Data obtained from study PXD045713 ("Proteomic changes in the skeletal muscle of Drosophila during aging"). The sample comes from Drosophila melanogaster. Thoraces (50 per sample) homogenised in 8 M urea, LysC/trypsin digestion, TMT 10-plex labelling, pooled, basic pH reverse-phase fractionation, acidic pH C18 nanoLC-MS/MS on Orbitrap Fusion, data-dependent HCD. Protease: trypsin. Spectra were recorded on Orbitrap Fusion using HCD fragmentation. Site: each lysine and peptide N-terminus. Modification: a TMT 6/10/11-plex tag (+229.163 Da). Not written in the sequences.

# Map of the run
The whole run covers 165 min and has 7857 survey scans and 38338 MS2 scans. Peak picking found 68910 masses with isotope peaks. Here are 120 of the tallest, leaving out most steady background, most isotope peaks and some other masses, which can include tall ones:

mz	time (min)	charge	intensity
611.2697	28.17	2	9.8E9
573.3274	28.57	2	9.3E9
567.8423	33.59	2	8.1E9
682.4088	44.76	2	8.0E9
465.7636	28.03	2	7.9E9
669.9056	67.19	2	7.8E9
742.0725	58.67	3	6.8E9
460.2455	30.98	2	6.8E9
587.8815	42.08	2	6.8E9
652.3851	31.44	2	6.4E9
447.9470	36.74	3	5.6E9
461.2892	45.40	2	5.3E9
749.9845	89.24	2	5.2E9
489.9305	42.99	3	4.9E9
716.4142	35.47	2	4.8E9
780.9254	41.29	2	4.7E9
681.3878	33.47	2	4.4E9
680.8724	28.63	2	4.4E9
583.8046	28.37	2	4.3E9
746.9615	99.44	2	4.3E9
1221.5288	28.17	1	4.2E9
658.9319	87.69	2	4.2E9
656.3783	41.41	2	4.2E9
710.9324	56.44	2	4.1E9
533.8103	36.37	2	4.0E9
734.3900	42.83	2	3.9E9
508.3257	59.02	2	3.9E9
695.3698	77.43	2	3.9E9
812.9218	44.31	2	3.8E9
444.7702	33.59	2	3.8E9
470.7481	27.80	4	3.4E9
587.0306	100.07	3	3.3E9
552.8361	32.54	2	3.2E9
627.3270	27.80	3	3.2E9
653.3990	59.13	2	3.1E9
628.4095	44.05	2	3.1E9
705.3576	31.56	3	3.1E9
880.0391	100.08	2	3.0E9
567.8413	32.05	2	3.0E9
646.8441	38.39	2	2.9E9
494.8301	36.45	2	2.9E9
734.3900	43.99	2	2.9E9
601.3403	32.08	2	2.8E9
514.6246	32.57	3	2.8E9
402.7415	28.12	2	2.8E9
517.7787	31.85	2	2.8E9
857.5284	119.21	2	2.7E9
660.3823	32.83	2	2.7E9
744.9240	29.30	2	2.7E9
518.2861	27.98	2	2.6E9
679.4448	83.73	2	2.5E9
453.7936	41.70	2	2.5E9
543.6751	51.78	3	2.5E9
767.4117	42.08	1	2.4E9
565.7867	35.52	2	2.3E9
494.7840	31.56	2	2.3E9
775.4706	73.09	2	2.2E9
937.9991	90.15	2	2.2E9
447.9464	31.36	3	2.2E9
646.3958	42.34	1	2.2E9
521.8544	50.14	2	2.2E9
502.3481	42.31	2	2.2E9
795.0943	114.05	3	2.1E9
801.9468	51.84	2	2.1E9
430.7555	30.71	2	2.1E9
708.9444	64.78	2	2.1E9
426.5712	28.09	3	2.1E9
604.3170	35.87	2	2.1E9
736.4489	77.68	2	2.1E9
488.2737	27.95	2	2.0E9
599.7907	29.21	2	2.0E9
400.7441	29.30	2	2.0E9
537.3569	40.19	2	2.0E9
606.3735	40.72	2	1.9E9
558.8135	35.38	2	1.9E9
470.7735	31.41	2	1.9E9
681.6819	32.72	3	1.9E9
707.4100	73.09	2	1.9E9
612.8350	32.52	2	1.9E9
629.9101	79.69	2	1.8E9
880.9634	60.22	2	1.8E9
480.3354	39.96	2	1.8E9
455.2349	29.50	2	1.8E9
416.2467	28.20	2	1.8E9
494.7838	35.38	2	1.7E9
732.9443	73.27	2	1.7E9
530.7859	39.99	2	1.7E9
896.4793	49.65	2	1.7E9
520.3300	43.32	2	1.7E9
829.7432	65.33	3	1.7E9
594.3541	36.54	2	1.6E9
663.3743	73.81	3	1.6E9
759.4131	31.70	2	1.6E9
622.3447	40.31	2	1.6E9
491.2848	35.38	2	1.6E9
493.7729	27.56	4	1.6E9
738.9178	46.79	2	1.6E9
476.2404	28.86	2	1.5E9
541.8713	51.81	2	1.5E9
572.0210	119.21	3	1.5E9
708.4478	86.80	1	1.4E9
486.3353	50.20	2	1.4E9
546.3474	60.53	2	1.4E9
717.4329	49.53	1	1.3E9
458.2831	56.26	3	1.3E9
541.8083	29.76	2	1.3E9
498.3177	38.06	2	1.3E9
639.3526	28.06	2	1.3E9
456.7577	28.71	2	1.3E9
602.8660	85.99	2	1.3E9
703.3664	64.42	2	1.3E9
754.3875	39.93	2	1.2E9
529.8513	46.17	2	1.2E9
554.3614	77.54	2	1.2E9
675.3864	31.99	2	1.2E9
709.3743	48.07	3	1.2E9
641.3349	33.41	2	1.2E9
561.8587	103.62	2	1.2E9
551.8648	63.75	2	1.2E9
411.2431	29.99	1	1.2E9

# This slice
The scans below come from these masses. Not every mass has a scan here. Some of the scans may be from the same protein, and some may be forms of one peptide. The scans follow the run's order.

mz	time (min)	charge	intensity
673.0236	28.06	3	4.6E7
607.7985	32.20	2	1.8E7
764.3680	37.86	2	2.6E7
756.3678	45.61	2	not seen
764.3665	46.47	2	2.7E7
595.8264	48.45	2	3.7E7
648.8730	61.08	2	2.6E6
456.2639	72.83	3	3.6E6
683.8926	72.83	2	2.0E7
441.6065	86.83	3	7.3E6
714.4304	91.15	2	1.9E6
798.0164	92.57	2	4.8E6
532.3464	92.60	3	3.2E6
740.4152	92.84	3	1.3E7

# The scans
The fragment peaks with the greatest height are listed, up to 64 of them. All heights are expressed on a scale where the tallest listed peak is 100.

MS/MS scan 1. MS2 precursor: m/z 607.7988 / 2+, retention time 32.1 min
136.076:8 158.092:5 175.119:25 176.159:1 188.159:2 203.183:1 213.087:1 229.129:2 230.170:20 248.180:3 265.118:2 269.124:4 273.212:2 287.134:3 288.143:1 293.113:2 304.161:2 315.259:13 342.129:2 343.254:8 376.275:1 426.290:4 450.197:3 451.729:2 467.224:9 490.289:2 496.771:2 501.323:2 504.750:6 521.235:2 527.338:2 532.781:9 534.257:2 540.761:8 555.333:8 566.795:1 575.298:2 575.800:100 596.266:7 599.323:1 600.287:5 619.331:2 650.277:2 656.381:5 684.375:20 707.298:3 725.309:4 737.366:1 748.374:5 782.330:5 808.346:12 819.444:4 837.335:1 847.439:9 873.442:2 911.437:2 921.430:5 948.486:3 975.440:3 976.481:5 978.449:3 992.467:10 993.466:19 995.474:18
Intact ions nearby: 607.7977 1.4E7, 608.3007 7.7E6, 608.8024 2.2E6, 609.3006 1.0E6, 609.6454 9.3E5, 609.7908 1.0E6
Matches: {"LM[+15.9949]EEYER": 0.99}
Peak assignments: y1 = 175.119; y2 = 304.161; y3 = 467.224; y4 = 596.266; y5 = 725.309; b1 = 343.254; b2 = 490.289; b3 = 619.331; b4 = 748.374; b5 = 911.437; y1-NH3 = 158.092; y2-NH3 = 287.134; y3-NH3 = 450.197; y5-H2O = 707.298; y6-CH4SO = 808.346; b2-CH4SO = 426.290; b3-CH4SO = 555.333; b4-CH4SO = 684.375; b5-CH4SO = 847.439; b6-CH4SO = 976.481; a1 = 315.259; precursor-CH4SO++ = 575.800; immonium Y = 136.076; tag ion = 230.170

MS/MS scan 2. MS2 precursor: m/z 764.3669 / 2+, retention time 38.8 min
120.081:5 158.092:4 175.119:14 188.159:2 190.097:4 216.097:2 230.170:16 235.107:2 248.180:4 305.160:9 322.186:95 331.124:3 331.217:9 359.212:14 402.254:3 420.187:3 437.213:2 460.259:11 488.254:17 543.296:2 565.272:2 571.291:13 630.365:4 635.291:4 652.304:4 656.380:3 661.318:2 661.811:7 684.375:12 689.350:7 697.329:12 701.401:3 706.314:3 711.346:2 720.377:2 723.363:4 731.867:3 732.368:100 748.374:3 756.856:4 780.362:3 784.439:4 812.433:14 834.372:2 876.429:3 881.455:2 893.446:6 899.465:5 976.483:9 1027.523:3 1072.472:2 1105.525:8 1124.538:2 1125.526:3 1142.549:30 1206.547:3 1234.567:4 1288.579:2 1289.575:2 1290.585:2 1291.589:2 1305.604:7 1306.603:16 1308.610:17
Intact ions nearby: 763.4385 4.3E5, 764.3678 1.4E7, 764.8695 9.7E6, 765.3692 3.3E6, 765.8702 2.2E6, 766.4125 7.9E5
Matches: {"EEM[+15.9949]LQSQDFR": 0.99}
Peak assignments: y1 = 175.119; y2 = 322.186; y3 = 437.213; y4 = 565.272; y5 = 652.304; y6 = 780.362; y7 = 893.446; b1 = 359.212; b2 = 488.254; b3 = 635.291; b4 = 748.374; b5 = 876.429; b8 = 1206.547; y1-NH3 = 158.092; y2-NH3 = 305.160; y3-NH3 = 420.187; y8-CH4SO = 976.483; y9-CH4SO = 1105.525; b3-CH4SO = 571.291; b4-CH4SO = 684.375; b5-CH4SO = 812.433; b6-CH4SO = 899.465; b7-CH4SO = 1027.523; b8-CH4SO = 1142.549; a1 = 331.217; a2 = 460.259; a4 = 720.377; precursor-CH4SO++ = 732.368; int SQD = 331.124; immonium F = 120.081; tag ion = 230.170

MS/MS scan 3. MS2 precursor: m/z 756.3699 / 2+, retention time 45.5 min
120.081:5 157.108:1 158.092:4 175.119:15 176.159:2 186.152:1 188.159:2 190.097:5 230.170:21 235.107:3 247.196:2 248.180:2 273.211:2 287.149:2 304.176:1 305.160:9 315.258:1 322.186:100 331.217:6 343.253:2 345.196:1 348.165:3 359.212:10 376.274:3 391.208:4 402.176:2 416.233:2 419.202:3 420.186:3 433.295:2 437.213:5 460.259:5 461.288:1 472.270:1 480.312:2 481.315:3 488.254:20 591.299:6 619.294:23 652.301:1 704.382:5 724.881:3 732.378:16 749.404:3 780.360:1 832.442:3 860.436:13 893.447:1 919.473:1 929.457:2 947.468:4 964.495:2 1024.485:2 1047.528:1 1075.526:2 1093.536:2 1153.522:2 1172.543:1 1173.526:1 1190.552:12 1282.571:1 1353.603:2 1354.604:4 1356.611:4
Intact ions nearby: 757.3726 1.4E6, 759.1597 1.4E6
Compared with scan 2, this peptide measures about 15.99 Da lighter. The peaks in common include scan 2's b1, b2, y1, y2, y3, y5, y6 and y7. Shifted by that mass: that scan's b3 to 619.294, b4 to 732.378, b5 to 860.436, b8 to 1190.552.
Matches: {"EEMLQSQDFR": 0.99}
Peak assignments: y1 = 175.119; y2 = 322.186; y3 = 437.213; y5 = 652.301; y6 = 780.360; y7 = 893.447; y8 = 1024.485; y9 = 1153.522; b1 = 359.212; b2 = 488.254; b3 = 619.294; b4 = 732.378; b5 = 860.436; b6 = 947.468; b7 = 1075.526; b8 = 1190.552; y1-H2O = 157.108; y1-NH3 = 158.092; y2-H2O = 304.176; y2-NH3 = 305.160; y3-H2O = 419.202; y3-NH3 = 420.186; b6-H2O = 929.457; b8-H2O = 1172.543; b8-NH3 = 1173.526; a1 = 331.217; a2 = 460.259; a3 = 591.299; a4 = 704.382; a5 = 832.442; a6 = 919.473; a7 = 1047.528; immonium F = 120.081; tag ion = 230.170

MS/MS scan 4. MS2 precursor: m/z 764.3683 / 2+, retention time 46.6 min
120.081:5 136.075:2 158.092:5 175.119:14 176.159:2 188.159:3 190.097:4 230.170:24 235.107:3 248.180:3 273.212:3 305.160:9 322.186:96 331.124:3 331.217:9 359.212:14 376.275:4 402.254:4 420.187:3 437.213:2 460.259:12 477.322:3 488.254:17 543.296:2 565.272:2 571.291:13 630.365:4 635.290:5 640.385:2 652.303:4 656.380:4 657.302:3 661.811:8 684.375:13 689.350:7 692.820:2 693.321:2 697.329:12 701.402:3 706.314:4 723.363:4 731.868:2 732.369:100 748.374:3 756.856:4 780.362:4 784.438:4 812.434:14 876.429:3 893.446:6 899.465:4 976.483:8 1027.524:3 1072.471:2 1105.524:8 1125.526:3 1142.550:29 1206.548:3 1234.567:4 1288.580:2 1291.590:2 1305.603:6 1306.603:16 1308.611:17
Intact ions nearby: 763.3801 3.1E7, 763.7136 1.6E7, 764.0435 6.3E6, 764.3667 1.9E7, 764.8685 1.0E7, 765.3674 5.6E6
Same precursor as scan 2, but 8 min later. The peaks in common include scan 2's b8, y1, y2, y3, y4, y5, y6 and y7.
Matches: {"EEM[+15.9949]LQSQDFR": 0.99}
Peak assignments: y1 = 175.119; y2 = 322.186; y3 = 437.213; y4 = 565.272; y5 = 652.303; y6 = 780.362; y7 = 893.446; b1 = 359.212; b2 = 488.254; b3 = 635.290; b4 = 748.374; b5 = 876.429; b8 = 1206.548; y1-NH3 = 158.092; y2-NH3 = 305.160; y3-NH3 = 420.187; y8-CH4SO = 976.483; y9-CH4SO = 1105.524; b3-CH4SO = 571.291; b4-CH4SO = 684.375; b5-CH4SO = 812.434; b6-CH4SO = 899.465; b7-CH4SO = 1027.524; b8-CH4SO = 1142.550; a1 = 331.217; a2 = 460.259; precursor-CH4SO++ = 732.369; int SQD = 331.124; immonium F = 120.081; tag ion = 230.170

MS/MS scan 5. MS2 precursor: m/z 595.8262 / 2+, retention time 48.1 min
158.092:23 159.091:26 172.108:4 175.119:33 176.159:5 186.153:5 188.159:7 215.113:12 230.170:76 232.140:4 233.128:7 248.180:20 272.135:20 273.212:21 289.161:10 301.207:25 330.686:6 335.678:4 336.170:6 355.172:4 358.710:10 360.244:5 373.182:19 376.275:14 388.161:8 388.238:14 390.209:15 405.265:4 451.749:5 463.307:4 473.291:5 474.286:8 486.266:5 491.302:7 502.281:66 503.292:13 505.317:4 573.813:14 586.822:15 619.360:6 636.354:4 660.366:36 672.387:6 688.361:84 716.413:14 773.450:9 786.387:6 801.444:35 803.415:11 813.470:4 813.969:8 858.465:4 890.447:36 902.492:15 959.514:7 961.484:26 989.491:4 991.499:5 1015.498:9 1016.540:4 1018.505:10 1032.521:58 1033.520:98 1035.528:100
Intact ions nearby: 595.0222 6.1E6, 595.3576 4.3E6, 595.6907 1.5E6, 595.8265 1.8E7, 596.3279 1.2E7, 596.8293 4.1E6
Matches: {"ASNWLTGGR": 0.99}
Peak assignments: y1 = 175.119; y2 = 232.140; y3 = 289.161; y4 = 390.209; y5 = 503.292; y7 = 803.415; y8 = 890.447; b1 = 301.207; b2 = 388.238; b3 = 502.281; b4 = 688.361; b5 = 801.444; b6 = 902.492; b7 = 959.514; b8 = 1016.540; y1-NH3 = 158.092; y2-NH3 = 215.113; y3-NH3 = 272.135; y4-NH3 = 373.182; y5-NH3 = 486.266; y7-NH3 = 786.387; a1 = 273.212; a2 = 360.244; a3 = 474.286; a4 = 660.366; a5 = 773.450; precursor-H2O++ = 586.822; int SNW = 388.161; immonium W = 159.091; tag ion = 230.170

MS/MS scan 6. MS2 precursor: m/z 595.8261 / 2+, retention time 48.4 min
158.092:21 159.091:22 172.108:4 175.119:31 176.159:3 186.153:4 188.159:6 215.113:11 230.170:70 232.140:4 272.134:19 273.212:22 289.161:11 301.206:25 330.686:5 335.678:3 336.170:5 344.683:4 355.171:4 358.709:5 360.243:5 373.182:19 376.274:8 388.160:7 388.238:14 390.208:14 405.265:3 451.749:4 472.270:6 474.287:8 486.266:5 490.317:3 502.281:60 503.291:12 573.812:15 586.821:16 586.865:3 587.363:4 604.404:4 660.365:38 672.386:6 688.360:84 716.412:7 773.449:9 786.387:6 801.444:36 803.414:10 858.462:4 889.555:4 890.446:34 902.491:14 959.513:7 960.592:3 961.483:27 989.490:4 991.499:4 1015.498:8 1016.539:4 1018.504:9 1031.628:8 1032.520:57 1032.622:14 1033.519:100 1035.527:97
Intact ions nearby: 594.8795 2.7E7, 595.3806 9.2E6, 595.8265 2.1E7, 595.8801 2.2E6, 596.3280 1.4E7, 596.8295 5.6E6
The same precursor as scan 5 and at about the same time. Recurring here: that scan's b8, y1, y2, y3, y4, y5, y7 and y8.
Matches: {"ASNWLTGGR": 0.99}
Peak assignments: y1 = 175.119; y2 = 232.140; y3 = 289.161; y4 = 390.208; y5 = 503.291; y7 = 803.414; y8 = 890.446; b1 = 301.206; b2 = 388.238; b3 = 502.281; b4 = 688.360; b5 = 801.444; b6 = 902.491; b7 = 959.513; b8 = 1016.539; y1-NH3 = 158.092; y2-NH3 = 215.113; y3-NH3 = 272.134; y4-NH3 = 373.182; y5-NH3 = 486.266; y7-NH3 = 786.387; a1 = 273.212; a2 = 360.243; a3 = 474.287; a4 = 660.365; a5 = 773.449; precursor-H2O++ = 586.821; int SNW = 388.160; immonium W = 159.091; tag ion = 230.170

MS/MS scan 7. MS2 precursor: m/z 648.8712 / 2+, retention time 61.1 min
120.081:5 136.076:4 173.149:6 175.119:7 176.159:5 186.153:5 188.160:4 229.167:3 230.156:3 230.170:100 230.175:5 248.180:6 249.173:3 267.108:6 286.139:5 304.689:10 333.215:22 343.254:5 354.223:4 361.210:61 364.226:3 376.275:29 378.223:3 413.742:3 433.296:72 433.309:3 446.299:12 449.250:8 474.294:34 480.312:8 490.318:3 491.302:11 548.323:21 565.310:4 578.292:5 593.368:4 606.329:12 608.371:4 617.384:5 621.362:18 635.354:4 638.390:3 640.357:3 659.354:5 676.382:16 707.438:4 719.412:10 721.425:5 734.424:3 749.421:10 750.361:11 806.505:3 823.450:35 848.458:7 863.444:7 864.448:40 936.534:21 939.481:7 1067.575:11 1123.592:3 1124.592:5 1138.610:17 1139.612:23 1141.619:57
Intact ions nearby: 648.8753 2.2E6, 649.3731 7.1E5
Matches: {"MIFQDGK": 0.99}
Peak assignments: y1 = 376.275; y2 = 433.296; y3 = 548.323; y4 = 676.382; y5 = 823.450; y6 = 936.534; b1 = 361.210; b2 = 474.294; b3 = 621.362; b4 = 749.421; b5 = 864.448; y4-NH3 = 659.354; a1 = 333.215; a2 = 446.299; a3 = 593.368; a4 = 721.425; precursor-NH3++ = 640.357; immonium F = 120.081; tag ion = 230.170

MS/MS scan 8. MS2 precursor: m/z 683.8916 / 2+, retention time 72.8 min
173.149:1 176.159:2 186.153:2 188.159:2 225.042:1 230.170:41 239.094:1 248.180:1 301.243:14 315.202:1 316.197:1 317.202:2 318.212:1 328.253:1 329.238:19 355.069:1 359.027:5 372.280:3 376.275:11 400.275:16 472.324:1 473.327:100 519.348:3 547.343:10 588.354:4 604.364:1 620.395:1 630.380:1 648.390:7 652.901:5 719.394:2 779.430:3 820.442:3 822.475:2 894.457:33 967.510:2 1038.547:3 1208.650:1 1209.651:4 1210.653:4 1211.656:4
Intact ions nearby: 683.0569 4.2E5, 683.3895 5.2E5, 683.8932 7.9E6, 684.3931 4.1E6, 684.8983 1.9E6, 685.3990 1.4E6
Matches: {"VAFTMDPK": 0.99}
Peak assignments: y1 = 376.275; y2 = 473.327; y3 = 588.354; y4 = 719.394; y5 = 820.442; y6 = 967.510; y7 = 1038.547; b1 = 329.238; b2 = 400.275; b3 = 547.343; b4 = 648.390; b5 = 779.430; b6 = 894.457; b4-H2O = 630.380; a1 = 301.243; a2 = 372.280; a3 = 519.348; a4 = 620.395; tag ion = 230.170

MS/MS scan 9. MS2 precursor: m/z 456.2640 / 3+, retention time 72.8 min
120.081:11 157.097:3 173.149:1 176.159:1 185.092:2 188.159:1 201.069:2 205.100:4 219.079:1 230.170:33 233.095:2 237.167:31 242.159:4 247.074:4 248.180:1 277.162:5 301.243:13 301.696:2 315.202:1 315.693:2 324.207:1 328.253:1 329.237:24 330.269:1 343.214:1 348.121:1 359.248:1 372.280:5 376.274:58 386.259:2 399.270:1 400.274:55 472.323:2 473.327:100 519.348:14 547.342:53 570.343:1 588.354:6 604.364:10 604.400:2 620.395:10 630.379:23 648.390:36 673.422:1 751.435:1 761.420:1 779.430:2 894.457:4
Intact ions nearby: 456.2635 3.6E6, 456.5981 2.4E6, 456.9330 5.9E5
The same neutral mass as scan 8, in a different charge state and at about the same time. The peaks in common include that scan's b2, b3, b4, b5, b6, y1, y2 and y3.
Matches: {"VAFTMDPK": 0.99}
Peak assignments: y1 = 376.274; y2 = 473.327; y2++ = 237.167; y3 = 588.354; b1 = 329.237; b2 = 400.274; b3 = 547.342; b4 = 648.390; b5 = 779.430; b6 = 894.457; y1-NH3 = 359.248; y3-H2O = 570.343; b4-H2O = 630.379; b5-H2O = 761.420; a1 = 301.243; a2 = 372.280; a3 = 519.348; a4 = 620.395; a5 = 751.435; int TM-CO = 205.100; int MD-CO = 219.079; int TM = 233.095; int MD = 247.074; int TMD = 348.121; immonium F = 120.081; tag ion = 230.170

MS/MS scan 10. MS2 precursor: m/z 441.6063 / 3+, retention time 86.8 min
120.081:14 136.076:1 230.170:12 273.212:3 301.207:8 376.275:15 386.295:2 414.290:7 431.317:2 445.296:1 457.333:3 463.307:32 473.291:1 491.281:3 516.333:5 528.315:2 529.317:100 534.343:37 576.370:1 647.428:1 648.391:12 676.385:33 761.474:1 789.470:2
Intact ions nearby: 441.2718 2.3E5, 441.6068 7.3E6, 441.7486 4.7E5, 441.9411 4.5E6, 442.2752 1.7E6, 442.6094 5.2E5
Matches: {"ALDFIASK": 0.99}
Peak assignments: y1 = 376.275; y2 = 463.307; y3 = 534.343; y4 = 647.428; b1 = 301.207; b2 = 414.290; b3 = 529.317; b4 = 676.385; b5 = 789.470; y2-H2O = 445.296; y3-H2O = 516.333; a1 = 273.212; a2 = 386.295; a4 = 648.391; a5 = 761.474; immonium F = 120.081; tag ion = 230.170

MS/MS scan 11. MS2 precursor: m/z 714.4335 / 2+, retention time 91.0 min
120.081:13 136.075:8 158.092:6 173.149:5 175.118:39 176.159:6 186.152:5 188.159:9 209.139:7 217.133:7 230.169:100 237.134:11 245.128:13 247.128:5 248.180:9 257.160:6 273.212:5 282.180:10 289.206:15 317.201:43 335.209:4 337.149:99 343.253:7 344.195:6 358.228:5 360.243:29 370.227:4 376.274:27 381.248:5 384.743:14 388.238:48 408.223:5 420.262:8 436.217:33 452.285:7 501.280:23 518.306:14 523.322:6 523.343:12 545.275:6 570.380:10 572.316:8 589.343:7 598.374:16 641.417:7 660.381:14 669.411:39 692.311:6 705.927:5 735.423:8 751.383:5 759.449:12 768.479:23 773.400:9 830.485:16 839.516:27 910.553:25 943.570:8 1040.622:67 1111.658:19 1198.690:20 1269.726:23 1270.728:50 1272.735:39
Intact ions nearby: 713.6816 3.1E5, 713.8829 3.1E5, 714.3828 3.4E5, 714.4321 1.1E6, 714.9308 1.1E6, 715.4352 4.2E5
Matches: {"SAPLAVAAPFVR": 0.99}
Peak assignments: y1 = 175.118; y4 = 518.306; y5 = 589.343; y6 = 660.381; y7 = 759.449; y8 = 830.485; y9 = 943.570; y10 = 1040.622; y11 = 1111.658; b1 = 317.201; b2 = 388.238; b4 = 598.374; b5 = 669.411; b6 = 768.479; b7 = 839.516; b8 = 910.553; y1-NH3 = 158.092; y2-NH3 = 257.160; y4-NH3 = 501.280; y5-NH3 = 572.316; b2-H2O = 370.227; a1 = 289.206; a2 = 360.243; a4 = 570.380; a5 = 641.417; int PF-CO = 217.133; int PF = 245.128; int APL = 282.180; int PFV = 344.195; int PLAV = 381.248; int PLAVA = 452.285; int PLAVAA = 523.322; immonium F = 120.081; tag ion = 230.169

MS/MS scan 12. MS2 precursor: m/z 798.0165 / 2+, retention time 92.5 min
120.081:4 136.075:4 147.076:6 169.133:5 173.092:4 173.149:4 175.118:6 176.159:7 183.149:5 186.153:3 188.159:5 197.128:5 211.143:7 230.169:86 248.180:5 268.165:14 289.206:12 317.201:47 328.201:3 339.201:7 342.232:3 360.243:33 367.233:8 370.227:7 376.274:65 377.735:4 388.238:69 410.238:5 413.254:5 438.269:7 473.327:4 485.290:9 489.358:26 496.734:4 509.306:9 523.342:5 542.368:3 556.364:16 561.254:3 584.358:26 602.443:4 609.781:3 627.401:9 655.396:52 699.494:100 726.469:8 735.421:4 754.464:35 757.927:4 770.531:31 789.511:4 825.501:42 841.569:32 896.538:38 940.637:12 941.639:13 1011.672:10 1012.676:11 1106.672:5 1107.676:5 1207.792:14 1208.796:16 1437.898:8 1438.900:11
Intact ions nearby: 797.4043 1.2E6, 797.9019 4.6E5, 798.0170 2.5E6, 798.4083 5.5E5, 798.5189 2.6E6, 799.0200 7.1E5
Matches: {"SAPVAVAAPLIK": 0.99}
Peak assignments: y1 = 376.274; y2 = 489.358; y3 = 602.443; y4 = 699.494; y5 = 770.531; y6 = 841.569; y7 = 940.637; y8 = 1011.672; y10 = 1207.792; b1 = 317.201; b2 = 388.238; b3 = 485.290; b4 = 584.358; b5 = 655.396; b6 = 754.464; b7 = 825.501; b8 = 896.538; b10 = 1106.672; b2-H2O = 370.227; a1 = 289.206; a2 = 360.243; a4 = 556.364; a5 = 627.401; a6 = 726.469; int PV-CO = 169.133; int PL-CO = 183.149; int PV = 197.128; int PL = 211.143; int APV = 268.165; int APVA = 339.201; int PVAV = 367.233; int PVAVA = 438.269; int PVAVAA = 509.306; tag ion = 230.169; y7 isotope = 941.639; y8 isotope = 1012.676; b10 isotope = 1107.676; y10 isotope = 1208.796

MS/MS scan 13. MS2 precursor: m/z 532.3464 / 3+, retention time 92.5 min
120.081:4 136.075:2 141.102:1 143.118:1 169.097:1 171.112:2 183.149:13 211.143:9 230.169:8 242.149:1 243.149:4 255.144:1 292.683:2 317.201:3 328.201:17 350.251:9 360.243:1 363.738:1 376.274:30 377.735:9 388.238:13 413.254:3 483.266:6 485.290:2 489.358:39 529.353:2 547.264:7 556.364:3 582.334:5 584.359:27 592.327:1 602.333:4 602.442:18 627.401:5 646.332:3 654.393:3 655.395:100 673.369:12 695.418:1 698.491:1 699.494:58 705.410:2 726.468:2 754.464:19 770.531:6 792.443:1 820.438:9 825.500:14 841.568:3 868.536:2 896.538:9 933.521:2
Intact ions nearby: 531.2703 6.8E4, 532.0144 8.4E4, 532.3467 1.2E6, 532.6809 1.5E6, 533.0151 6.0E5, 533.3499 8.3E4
The same neutral mass as scan 12, in a different charge state and at about the same time. Recurring here: that scan's b7, b8, y1, y2, y3, y4, y5 and y6.
Matches: {"SAPVAVAAPLIK": 0.99}
Peak assignments: y1 = 376.274; y2 = 489.358; y3 = 602.442; y4 = 699.494; y4++ = 350.251; y5 = 770.531; y6 = 841.568; b1 = 317.201; b2 = 388.238; b3 = 485.290; b4 = 584.359; b5 = 655.395; b6 = 754.464; b7 = 825.500; b8 = 896.538; a2 = 360.243; a4 = 556.364; a5 = 627.401; a6 = 726.468; int AP-CO = 141.102; int VA-CO = 143.118; int AP = 169.097; int VA = 171.112; int PL-CO = 183.149; int PL = 211.143; int AVA = 242.149; tag ion = 230.169

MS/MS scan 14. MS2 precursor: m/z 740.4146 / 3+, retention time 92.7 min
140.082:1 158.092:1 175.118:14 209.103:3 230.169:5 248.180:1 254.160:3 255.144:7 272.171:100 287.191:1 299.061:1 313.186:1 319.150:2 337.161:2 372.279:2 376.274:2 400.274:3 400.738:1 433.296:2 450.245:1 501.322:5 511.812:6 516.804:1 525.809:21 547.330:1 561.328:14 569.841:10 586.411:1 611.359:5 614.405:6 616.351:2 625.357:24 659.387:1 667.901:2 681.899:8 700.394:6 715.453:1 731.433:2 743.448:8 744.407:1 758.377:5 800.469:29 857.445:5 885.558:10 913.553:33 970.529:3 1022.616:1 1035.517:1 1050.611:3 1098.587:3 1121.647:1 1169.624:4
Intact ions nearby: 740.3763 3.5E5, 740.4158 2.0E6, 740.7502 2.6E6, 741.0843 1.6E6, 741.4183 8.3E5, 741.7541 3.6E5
Matches: {"GITLEGLHAQLVGSNLDPR": 0.99}
Peak assignments: y1 = 175.118; y2 = 272.171; y7 = 758.377; y8 = 857.445; y9 = 970.529; y10 = 1098.587; y11 = 1169.624; b1 = 287.191; b2 = 400.274; b3 = 501.322; b4 = 614.405; b5 = 743.448; b6 = 800.469; b7 = 913.553; b8 = 1050.611; b8++ = 525.809; b9 = 1121.647; b9++ = 561.328; b10++ = 625.357; b11++ = 681.899; b12++ = 731.433; y1-NH3 = 158.092; y2-H2O = 254.160; y2-NH3 = 255.144; b8-H2O++ = 516.804; b10-H2O++ = 616.351; a2 = 372.279; a4 = 586.411; a5 = 715.453; a7 = 885.558; a8 = 1022.616; int HA = 209.103; int AQL = 313.186; int HAQ = 337.161; int LHAQ = 450.245; tag ion = 230.169

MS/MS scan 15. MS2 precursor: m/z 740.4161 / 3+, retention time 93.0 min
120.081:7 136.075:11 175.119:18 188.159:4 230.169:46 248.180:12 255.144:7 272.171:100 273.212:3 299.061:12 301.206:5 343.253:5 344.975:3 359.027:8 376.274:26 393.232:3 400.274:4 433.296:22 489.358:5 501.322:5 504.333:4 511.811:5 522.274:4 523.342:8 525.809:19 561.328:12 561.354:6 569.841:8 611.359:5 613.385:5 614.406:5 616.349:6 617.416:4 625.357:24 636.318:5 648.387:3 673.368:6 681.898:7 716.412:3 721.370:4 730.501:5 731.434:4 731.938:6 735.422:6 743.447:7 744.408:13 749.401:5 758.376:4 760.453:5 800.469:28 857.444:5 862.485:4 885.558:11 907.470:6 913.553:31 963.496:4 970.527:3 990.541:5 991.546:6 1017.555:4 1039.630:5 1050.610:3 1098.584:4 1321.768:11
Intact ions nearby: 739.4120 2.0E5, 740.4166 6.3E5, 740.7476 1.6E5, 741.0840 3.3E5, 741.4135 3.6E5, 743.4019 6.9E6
The same precursor as scan 14 and at about the same time. Recurring here: scan 14's b11++, b12++, y1, y2, y7, y8, y9 and y10.
Matches: {"GITLEGLHAQLVGSNLDPR": 0.99}
Peak assignments: y1 = 175.119; y2 = 272.171; y7 = 758.376; y8 = 857.444; y9 = 970.527; y10 = 1098.584; b2 = 400.274; b3 = 501.322; b4 = 614.406; b5 = 743.447; b6 = 800.469; b7 = 913.553; b8 = 1050.610; b8++ = 525.809; b9++ = 561.328; b10++ = 625.357; b11++ = 681.898; b12++ = 731.434; y2-NH3 = 255.144; b10-H2O++ = 616.349; a7 = 885.558; tag ion = 230.169; b12++ isotope = 731.938

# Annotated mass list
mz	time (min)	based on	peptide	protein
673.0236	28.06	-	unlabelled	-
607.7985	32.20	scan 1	LM[+15.9949]EEYER	Actn
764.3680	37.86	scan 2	EEM[+15.9949]LQSQDFR	Actn
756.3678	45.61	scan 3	EEMLQSQDFR	Actn
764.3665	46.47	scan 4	EEM[+15.9949]LQSQDFR	Actn
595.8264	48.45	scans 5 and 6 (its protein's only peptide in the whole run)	ASNWLTGGR	Nrg (rests on one peptide)
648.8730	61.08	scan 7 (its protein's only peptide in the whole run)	MIFQDGK	Lsp1beta (rests on one peptide)
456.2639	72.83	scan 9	VAFTMDPK	ValRS
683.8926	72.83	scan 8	VAFTMDPK	ValRS
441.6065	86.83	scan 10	ALDFIASK	Actn
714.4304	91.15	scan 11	SAPLAVAAPFVR	Ccp84Ae
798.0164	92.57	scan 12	SAPVAVAAPLIK	Ccp84Ae
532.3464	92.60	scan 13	SAPVAVAAPLIK	Ccp84Ae
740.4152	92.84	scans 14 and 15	GITLEGLHAQLVGSNLDPR	ValRS

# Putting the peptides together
- Scans 1, 2, 3, 4 and 10: 3 peptides of Alpha-actinin, sarcomeric (Actn, P18091). These scans cover residues 99-106, 307-313 and 446-455 of its 924 residues.
- Scans 8, 9, 14 and 15: 2 peptides of Valine--tRNA ligase (ValRS, A0A0B4KF06). These scans cover residues 237-244 and 677-695 of its 1055 residues.
- Scans 11, 12 and 13: 2 peptides of Ccp84Ae (Ccp84Ae, O97062). These scans cover residues 151-174 of its 208 residues.